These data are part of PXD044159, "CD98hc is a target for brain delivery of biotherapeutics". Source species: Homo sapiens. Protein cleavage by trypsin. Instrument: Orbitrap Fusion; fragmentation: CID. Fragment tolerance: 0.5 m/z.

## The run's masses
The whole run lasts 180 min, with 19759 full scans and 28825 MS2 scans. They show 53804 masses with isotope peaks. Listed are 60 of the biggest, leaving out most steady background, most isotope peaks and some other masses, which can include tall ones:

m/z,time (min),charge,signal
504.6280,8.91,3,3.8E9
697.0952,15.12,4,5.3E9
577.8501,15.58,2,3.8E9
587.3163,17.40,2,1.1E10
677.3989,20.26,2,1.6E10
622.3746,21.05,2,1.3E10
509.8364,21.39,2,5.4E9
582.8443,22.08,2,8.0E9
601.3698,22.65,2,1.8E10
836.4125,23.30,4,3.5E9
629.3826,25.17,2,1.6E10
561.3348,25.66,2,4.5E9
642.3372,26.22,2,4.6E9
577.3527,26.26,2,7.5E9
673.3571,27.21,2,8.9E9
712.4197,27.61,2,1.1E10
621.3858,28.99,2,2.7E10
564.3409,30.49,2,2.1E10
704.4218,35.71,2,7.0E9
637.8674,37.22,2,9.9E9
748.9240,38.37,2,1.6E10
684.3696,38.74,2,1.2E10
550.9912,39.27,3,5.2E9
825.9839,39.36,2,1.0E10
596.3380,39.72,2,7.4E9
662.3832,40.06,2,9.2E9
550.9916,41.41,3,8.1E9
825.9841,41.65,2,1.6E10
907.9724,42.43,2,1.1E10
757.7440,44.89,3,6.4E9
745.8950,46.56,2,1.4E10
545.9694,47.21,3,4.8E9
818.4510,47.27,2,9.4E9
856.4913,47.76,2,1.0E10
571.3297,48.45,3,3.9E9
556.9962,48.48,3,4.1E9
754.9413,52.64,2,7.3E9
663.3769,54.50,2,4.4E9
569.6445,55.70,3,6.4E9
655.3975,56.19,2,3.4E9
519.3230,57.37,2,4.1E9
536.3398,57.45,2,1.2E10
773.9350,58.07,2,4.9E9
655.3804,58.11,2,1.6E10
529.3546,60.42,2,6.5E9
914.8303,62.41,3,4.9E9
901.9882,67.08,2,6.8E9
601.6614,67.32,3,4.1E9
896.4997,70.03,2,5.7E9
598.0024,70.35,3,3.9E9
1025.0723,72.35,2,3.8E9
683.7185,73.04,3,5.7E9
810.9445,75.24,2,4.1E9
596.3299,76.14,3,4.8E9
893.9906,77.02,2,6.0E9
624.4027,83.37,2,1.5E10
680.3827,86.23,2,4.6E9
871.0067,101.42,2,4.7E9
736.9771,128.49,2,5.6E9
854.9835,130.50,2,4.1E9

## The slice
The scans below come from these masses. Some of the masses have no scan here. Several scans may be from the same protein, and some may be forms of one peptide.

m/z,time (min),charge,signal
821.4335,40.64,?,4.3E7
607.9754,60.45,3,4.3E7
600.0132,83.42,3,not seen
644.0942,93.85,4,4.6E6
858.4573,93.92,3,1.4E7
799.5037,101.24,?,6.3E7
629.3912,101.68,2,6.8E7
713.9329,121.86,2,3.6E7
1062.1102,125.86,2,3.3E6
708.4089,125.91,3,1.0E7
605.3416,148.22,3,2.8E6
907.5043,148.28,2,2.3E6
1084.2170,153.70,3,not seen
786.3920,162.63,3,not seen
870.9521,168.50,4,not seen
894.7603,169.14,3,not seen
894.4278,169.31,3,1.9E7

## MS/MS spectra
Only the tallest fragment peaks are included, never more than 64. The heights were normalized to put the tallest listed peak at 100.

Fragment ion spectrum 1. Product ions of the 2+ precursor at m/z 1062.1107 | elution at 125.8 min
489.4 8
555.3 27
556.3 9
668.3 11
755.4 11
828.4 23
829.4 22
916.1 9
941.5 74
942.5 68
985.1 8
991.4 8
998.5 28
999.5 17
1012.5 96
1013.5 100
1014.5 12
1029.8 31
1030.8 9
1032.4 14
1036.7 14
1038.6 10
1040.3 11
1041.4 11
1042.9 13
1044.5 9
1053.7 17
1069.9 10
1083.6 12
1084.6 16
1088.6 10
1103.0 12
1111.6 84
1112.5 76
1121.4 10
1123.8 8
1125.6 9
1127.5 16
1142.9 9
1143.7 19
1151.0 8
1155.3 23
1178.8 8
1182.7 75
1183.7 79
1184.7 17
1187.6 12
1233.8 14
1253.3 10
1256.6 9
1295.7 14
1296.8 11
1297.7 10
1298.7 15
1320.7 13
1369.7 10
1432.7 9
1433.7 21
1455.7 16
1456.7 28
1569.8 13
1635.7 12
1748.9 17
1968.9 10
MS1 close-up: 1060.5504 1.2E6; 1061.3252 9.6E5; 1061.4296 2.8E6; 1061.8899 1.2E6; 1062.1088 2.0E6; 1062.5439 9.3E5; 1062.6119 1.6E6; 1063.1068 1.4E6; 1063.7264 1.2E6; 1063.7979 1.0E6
Suggested sequence: [+229.1629]-PVEISADGLPSPNQLK[+229.1629] (prob. 99%)
Peak labels: y2 (489.4); y5 (828.4); y7 (1012.5); y8 (1125.6); y9 (1182.7); y10 (1297.7); y12 (1455.7); b3 (555.3); b4 (668.3); b5 (755.4); b7 (941.5); b8 (998.5); b9 (1111.6); b11 (1295.7); a9 (1083.6); b3 M+1 (556.3); b8 M+1 (999.5); b11 M+1 (1296.8)

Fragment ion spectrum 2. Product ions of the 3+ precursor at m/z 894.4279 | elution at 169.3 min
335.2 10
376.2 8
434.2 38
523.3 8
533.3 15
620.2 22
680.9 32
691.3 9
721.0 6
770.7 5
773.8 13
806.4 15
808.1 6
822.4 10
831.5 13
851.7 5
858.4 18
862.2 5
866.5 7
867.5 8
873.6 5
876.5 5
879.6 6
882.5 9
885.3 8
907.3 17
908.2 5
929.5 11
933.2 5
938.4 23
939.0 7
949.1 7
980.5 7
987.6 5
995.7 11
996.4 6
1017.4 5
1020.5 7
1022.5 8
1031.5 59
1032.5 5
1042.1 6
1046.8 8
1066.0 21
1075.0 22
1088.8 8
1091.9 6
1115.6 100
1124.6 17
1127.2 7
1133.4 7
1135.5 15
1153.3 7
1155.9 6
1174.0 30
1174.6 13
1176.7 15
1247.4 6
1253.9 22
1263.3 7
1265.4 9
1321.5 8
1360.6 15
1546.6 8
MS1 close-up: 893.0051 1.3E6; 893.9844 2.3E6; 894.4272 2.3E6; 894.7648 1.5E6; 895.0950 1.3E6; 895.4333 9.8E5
Suggested sequence: [+229.1629]-GQWGTVC[+57.0215]DNLWDLTDASVVC[+57.0215]R (prob. 99%)
Peak labels: y2 (335.2); y3 (434.2); y4 (533.3); y5 (620.2); y6 (691.3); y7 (806.4); y8 (907.3); y9 (1020.5); y10 (1135.5); y11 (1321.5); b6 (858.4); b8 (1133.4); b9 (1247.4); b10 (1360.6); b10^2+ (680.9); b11 (1546.6); b11^2+ (773.8); b12^2+ (831.5); b14^2+ (938.4); b15^2+ (995.7); b16^2+ (1031.5); b17^2+ (1075.0); b18^2+ (1124.6); b19^2+ (1174.0); b20^2+ (1253.9); b12-18^2+ (822.4); b14-18^2+ (929.5); b16-18^2+ (1022.5); b17-18^2+ (1066.0); b18-18^2+ (1115.6); y8 M+1 (908.2)

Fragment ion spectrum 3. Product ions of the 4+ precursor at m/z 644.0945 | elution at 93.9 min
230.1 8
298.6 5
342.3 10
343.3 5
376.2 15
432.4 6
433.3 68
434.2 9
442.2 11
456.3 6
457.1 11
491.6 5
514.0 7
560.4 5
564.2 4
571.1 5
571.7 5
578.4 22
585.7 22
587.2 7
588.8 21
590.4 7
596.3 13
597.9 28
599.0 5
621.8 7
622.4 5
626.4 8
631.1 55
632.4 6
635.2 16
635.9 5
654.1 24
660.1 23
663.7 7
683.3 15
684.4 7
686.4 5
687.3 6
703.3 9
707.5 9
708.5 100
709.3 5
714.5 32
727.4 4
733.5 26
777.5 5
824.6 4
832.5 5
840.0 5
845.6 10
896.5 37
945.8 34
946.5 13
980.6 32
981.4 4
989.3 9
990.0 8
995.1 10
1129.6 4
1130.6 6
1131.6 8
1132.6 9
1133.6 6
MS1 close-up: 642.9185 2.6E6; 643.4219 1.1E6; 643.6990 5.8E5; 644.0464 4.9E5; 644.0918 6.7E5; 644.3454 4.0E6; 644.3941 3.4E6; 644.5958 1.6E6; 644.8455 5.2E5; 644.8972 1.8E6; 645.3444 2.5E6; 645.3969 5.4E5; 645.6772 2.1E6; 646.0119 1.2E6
Suggested sequence: [+229.1629]-GDSGGPLLC[+57.0215]NNVAHGIVSYGK[+229.1629] (prob. 90%)
Peak labels: y1 (376.2); y2 (433.3); y3 (596.3); y3^2+ (298.6); y4 (683.3); y4^2+ (342.3); y11^2+ (687.3); y13^2+ (824.6); b12^2+ (707.5); b15^2+ (840.0); b16^2+ (896.5); b17^2+ (945.8); b18^2+ (989.3); y3-18 (578.4); b18-18^2+ (980.6); y2 M+1 (434.2); y4 M+1 (684.4)

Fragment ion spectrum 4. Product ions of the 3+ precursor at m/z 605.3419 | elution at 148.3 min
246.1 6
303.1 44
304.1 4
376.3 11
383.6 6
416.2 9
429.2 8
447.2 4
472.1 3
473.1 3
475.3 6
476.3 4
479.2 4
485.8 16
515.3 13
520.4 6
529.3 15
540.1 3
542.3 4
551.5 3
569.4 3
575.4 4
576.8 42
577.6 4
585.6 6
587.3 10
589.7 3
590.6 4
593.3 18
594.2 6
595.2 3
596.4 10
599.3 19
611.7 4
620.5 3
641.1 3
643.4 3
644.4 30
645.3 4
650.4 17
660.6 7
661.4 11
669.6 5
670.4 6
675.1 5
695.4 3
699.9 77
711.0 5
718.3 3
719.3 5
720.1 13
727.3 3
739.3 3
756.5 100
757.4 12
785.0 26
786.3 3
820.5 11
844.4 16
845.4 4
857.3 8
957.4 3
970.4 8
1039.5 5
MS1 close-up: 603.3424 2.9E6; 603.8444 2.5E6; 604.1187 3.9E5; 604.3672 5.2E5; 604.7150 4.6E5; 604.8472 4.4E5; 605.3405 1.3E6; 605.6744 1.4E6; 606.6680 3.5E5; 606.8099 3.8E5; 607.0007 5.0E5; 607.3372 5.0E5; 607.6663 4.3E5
Suggested sequence: [+229.1629]-GLEPC[+57.0215]AISIEVLGAR (prob. 99%)
Peak labels: y2 (246.1); y3 (303.1); y4 (416.2); y5 (515.3); y6 (644.4); y8 (844.4); y9^2+ (479.2); y12^2+ (643.4); b3 (529.3); b5 (786.3); b6 (857.3); b6^2+ (429.2); b7 (970.4); b7^2+ (485.8); b10^2+ (650.4); b11^2+ (699.9); b12^2+ (756.5); b13^2+ (785.0); b14^2+ (820.5); b8-18 (1039.5); b9-18^2+ (576.8); p-18^3+ (599.3); y6 M+1 (645.3); y8 M+1 (845.4)

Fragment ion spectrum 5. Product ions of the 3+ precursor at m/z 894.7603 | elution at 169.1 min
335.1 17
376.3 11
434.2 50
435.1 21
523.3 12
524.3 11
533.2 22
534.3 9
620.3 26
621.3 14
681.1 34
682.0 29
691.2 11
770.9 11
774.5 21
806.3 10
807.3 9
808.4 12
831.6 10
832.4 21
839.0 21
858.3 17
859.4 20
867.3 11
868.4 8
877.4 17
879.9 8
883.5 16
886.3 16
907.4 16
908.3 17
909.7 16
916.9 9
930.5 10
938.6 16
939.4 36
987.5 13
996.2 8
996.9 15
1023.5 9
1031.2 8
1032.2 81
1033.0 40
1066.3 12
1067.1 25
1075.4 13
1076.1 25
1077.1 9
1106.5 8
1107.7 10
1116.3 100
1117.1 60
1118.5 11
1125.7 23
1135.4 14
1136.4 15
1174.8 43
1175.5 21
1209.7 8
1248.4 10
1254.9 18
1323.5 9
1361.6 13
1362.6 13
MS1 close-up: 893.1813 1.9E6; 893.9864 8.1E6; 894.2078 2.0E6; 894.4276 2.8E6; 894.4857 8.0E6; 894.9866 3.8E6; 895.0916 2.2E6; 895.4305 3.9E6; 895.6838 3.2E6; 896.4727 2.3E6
Against scan 2, the neutral mass is about 1.00 Da heavier. Shared peaks include scan 2's y2, y3, y4, y5, y6, y7, y8 and y10.
Suggested sequence: [+229.1629]-GQWGTVC[+57.0215]DN[+0.9840]LWDLTDASVVC[+57.0215]R (prob. 60%) / [+229.1629]-GQ[+0.9840]WGTVC[+57.0215]DNLWDLTDASVVC[+57.0215]R (prob. 20%) / [+229.1629]-GQWGTVC[+57.0215]DNLWDLTDASVVC[+57.0215]R with an M+1 precursor (prob. 5%)
Peak labels for the leading candidate: y2 (335.1); y3 (434.2); y4 (533.2); y5 (620.3); y6 (691.2); y7 (806.3); y8 (907.4); y10 (1135.4); b6 (858.3); b9 (1248.4); b10 (1361.6); b10^2+ (681.1); b11^2+ (774.5); b14^2+ (939.4); b15^2+ (996.9); b16^2+ (1032.2); b17^2+ (1075.4); b19^2+ (1174.8); y10-17 (1118.5); b15-18^2+ (987.5); b18-18^2+ (1116.3); y4 M+1 (534.3); b10 M+1 (1362.6)

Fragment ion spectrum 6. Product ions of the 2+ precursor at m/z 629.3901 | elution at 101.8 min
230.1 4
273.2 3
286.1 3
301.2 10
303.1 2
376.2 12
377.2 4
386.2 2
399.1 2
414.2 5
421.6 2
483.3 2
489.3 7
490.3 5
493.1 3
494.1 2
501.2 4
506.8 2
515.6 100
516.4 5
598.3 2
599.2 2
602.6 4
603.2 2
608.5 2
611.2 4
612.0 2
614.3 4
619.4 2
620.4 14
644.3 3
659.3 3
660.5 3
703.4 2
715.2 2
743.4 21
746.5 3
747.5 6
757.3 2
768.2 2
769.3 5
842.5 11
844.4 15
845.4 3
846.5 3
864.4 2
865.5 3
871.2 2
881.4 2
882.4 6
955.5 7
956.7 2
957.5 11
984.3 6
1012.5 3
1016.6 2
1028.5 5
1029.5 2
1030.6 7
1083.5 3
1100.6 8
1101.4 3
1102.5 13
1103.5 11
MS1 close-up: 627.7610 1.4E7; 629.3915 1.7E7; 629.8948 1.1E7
Against scan 4, this peptide measures about 556.24 Da lighter. Recurring here: that scan's y3, y6 and y8. Shifted by that mass: that scan's b6 to 301.2 (b1 here), b7 to 414.2 (b2 here).
Suggested sequence: [+229.1629]-AISIEVLGAR (prob. 99%)
Peak labels: y3 (303.1); y6 (644.3); y8 (844.4); y9 (957.5); b1 (301.2); b2 (414.2); b3 (501.2); b4 (614.3); b5 (743.4); b6 (842.5); b7 (955.5); b8 (1012.5); b9 (1083.5); y3-17 (286.1); y4-17 (399.1); b3-18 (483.3); a1 (273.2); a2 (386.2); p-18^2+ (620.4); y8 M+1 (845.4); b7 M+1 (956.7)

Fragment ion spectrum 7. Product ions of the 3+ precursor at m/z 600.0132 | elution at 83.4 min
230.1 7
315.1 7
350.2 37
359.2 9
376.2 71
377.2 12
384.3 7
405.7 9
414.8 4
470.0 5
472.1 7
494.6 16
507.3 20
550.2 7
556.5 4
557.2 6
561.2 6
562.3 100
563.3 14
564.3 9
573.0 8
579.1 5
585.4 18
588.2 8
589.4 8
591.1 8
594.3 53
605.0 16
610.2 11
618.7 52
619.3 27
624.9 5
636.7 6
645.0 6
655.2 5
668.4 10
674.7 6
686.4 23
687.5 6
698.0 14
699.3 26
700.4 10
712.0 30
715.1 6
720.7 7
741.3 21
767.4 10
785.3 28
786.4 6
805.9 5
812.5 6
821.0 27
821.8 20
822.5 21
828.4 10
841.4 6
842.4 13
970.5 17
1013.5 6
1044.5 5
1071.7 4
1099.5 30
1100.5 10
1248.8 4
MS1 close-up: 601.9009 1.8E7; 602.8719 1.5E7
Suggested sequence: [+229.1629]-ELLTVGQEHWK[+229.1629] (prob. 99%)
Peak labels: y1 (376.2); y2 (562.3); y3 (699.3); y3^2+ (350.2); y4 (828.4); y4^2+ (414.8); y6 (1013.5); y6^2+ (507.3); b1 (359.2); b2 (472.1); b3 (585.4); b4 (686.4); b5 (785.3); b6 (842.4); b7 (970.5); b8 (1099.5); b8^2+ (550.2); b9^2+ (618.7); b10^2+ (712.0); b4-18 (668.4); b5-18^2+ (384.3); b9-17^2+ or b9-18^2+ (610.2); p-18^3+ (594.3); y1 M+1 (377.2); y2 M+1 (563.3); b4 M+1 (687.5); y3 M+1 (700.4); b5 M+1 (786.4); b8 M+1 (1100.5)

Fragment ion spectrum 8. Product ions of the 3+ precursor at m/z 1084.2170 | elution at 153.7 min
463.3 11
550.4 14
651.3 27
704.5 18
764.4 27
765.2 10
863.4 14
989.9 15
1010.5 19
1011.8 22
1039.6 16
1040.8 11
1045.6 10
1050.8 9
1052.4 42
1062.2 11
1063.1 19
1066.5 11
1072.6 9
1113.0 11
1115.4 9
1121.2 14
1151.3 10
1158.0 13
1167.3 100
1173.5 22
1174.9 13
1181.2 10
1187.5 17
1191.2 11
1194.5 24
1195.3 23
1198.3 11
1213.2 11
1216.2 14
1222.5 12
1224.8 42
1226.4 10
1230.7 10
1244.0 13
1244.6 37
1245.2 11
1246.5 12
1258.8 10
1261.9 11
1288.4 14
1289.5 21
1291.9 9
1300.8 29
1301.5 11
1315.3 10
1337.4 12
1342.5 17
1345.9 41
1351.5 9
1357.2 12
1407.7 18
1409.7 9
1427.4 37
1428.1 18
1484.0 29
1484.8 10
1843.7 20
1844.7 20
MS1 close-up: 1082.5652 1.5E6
Suggested sequence: NGILYLEDPVNHEWYPHYFVLTSSK[+229.1629] (prob. 99%)
Peak labels: y2 (463.3); y3 (550.4); y4 (651.3); y5 (764.4); y6 (863.4); y7 (1010.5); y8 (1173.5); y10 (1407.7); y10^2+ (704.5); y14^2+ (1011.8); y17^2+ (1167.3); y18^2+ (1224.8); y19^2+ (1289.5); y20^2+ (1345.9); y21^2+ (1427.4); y22^2+ (1484.0); b15 (1843.7); b17^2+ (1039.6); b18^2+ (1121.2); b19^2+ (1194.5); b20^2+ (1244.0); b21^2+ (1300.8); y17-18^2+ (1158.0); b15 M+1 (1844.7)

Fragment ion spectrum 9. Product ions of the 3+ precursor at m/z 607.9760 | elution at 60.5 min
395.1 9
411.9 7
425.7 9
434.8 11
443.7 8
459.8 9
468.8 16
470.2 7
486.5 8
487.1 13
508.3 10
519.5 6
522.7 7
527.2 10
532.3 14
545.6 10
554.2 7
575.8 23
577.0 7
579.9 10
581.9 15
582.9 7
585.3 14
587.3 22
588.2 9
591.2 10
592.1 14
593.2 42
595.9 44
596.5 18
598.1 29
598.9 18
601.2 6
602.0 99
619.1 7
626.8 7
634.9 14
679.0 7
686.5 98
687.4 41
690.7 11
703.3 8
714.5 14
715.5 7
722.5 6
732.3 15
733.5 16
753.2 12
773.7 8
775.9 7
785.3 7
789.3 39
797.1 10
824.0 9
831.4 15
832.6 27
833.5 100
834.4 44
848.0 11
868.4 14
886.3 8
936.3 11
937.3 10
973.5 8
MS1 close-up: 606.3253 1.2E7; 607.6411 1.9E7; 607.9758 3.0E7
Suggested sequence: [+229.1629]-SPISNGTFGFDGHTR (prob. 99%)
Peak labels: y4 (470.2); y5 (585.3); y6 (732.3); y7 (789.3); y8 (936.3); y8^2+ (468.8); y9^2+ (519.5); b3 (527.2); b6 (785.3); b7^2+ (443.7); y7^2+ or y3-18 (395.1); p-18^3+ (602.0)

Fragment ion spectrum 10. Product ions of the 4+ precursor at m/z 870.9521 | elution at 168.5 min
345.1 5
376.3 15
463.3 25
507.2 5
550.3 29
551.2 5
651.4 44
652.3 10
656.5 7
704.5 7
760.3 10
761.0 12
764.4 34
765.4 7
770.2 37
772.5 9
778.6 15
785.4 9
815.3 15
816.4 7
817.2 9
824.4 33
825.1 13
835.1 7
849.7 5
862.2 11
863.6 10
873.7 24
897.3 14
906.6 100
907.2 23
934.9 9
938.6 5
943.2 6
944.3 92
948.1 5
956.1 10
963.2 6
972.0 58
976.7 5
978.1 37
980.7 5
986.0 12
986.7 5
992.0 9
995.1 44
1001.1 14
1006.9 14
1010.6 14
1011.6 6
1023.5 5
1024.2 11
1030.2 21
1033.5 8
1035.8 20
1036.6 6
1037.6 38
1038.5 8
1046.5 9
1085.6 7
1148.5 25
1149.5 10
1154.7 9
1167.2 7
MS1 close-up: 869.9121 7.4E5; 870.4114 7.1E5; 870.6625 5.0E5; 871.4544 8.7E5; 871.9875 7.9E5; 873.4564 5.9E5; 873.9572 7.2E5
Relative to scan 8, the neutral mass is about 230.15 Da heavier. Recurring here: that scan's y2, y3, y4, y5, y6, y7, y10^2+ and y17^2+. Moved by the same mass, divided by the ion's charge: that scan's b17^2+ to 1154.7.
Suggested sequence: [+229.1629]-N[+0.9840]GILYLEDPVNHEWYPHYFVLTSSK[+229.1629] (prob. 95%)
Peak labels: y1 (376.3); y2 (463.3); y3 (550.3); y4 (651.4); y5 (764.4); y6 (863.6); y7 (1010.6); y10^2+ (704.5); y17^2+ (1167.2); y17^3+ (778.6); b1 (345.1); b7 (1033.5); b8 (1148.5); b14^2+ (956.1); b15^2+ (1037.6); b17^2+ (1154.7); b17^3+ (770.2); b18^3+ (824.4); b19^3+ (873.7); b20^3+ (906.6); b21^3+ (944.3); b22^3+ (978.1); b24^3+ (1035.8); y3 M+1 (551.2); y4 M+1 (652.3); y5 M+1 (765.4); y7 M+1 (1011.6); b8 M+1 (1149.5)

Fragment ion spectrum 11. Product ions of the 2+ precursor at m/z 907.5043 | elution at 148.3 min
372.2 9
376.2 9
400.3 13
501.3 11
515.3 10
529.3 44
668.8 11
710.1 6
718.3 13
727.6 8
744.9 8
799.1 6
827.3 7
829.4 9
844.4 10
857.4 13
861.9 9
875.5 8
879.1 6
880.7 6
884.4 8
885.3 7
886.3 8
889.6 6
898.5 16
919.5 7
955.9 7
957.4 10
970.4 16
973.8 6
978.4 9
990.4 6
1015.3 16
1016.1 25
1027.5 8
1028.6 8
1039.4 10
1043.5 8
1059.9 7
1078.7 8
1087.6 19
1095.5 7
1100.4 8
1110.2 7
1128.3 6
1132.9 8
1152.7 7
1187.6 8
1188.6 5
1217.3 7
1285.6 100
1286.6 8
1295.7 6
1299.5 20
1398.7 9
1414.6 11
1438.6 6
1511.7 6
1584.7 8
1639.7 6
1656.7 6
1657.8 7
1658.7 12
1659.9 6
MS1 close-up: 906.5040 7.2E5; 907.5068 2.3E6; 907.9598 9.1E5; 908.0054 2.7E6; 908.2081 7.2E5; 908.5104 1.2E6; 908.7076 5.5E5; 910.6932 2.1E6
The same neutral mass as scan 4, in a different charge state and at about the same time. Recurring here: scan 4's b3, b6, b7, y5 and y8.
Suggested sequence: [+229.1629]-GLEPC[+57.0215]AISIEVLGAR (prob. 99%)
Peak labels: y5 (515.3); y8 (844.4); y9 (957.4); y10 (1028.6); y12 (1285.6); y13 (1414.6); b2 (400.3); b3 (529.3); b6 (857.4); b7 (970.4); b10 (1299.5); b11 (1398.7); b12 (1511.7); b14 (1639.7); y8-17 (827.3); b8-18 (1039.4); a2 (372.2); a3 (501.3); a6 (829.4); p-18^2+ (898.5); y12 M+1 (1286.6)

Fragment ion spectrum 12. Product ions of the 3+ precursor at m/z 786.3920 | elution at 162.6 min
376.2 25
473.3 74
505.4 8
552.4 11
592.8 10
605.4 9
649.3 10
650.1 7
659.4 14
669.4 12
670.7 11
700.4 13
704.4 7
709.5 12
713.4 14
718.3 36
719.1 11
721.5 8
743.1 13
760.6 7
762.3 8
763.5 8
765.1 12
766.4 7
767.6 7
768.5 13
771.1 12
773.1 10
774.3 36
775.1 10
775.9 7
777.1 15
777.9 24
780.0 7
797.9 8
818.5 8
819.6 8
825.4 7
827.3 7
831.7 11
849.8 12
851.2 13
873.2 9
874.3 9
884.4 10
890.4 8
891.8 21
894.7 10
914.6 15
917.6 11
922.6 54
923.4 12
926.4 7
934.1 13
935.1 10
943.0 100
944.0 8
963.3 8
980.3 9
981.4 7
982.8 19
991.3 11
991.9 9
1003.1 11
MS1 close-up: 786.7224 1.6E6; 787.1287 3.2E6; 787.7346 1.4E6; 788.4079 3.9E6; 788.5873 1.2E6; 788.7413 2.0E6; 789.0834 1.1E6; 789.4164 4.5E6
Suggested sequence: HWLDSPWPGFFNVDGEPK[+229.1629] (prob. 85%)
Peak labels: y1 (376.2); y2 (473.3); y4 (659.4); y5 (774.3); b4 (552.4); b7 (922.6); b12^2+ (743.1); b14^2+ (849.8); b16^2+ (943.0); y11^2+ or b6-18 (718.3); y5 M+1 (775.1); b7 M+1 (923.4)

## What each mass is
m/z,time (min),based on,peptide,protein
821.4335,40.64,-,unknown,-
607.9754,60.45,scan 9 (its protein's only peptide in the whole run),[+229.1629]-SPISNGTFGFDGHTR,SLC20A2 (rests on one peptide)
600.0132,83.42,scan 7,[+229.1629]-ELLTVGQEHWK[+229.1629],SNX9
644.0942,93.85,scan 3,[+229.1629]-GDSGGPLLC[+57.0215]NNVAHGIVSYGK[+229.1629],CTSG
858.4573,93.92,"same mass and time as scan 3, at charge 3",[+229.1629]-GDSGGPLLC[+57.0215]NNVAHGIVSYGK[+229.1629],CTSG
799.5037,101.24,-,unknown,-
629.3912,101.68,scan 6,[+229.1629]-AISIEVLGAR,PLCG1
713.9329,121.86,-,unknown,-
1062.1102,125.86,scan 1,[+229.1629]-PVEISADGLPSPNQLK[+229.1629],PLCG1
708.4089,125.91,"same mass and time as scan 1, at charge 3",[+229.1629]-PVEISADGLPSPNQLK[+229.1629],PLCG1
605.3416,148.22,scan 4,[+229.1629]-GLEPC[+57.0215]AISIEVLGAR,PLCG1
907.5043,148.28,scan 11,[+229.1629]-GLEPC[+57.0215]AISIEVLGAR,PLCG1
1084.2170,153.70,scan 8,NGILYLEDPVNHEWYPHYFVLTSSK[+229.1629],PLCG1
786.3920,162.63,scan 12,HWLDSPWPGFFNVDGEPK[+229.1629],OGDHL
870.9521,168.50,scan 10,[+229.1629]-N[+0.9840]GILYLEDPVNHEWYPHYFVLTSSK[+229.1629],PLCG1
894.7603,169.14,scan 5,[+229.1629]-GQWGTVC[+57.0215]DN[+0.9840]LWDLTDASVVC[+57.0215]R (modification uncertain),LGALS3BP
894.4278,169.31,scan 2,[+229.1629]-GQWGTVC[+57.0215]DNLWDLTDASVVC[+57.0215]R,LGALS3BP

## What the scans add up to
- Scans 1, 4, 6, 8, 10 and 11: 4 peptides of 1-phosphatidylinositol 4,5-bisphosphate phosphodiesterase gamma-1 (PLCG1, P19174). These scans cover residues 441-456, 492-516 and 1084-1098 of its 1290 residues.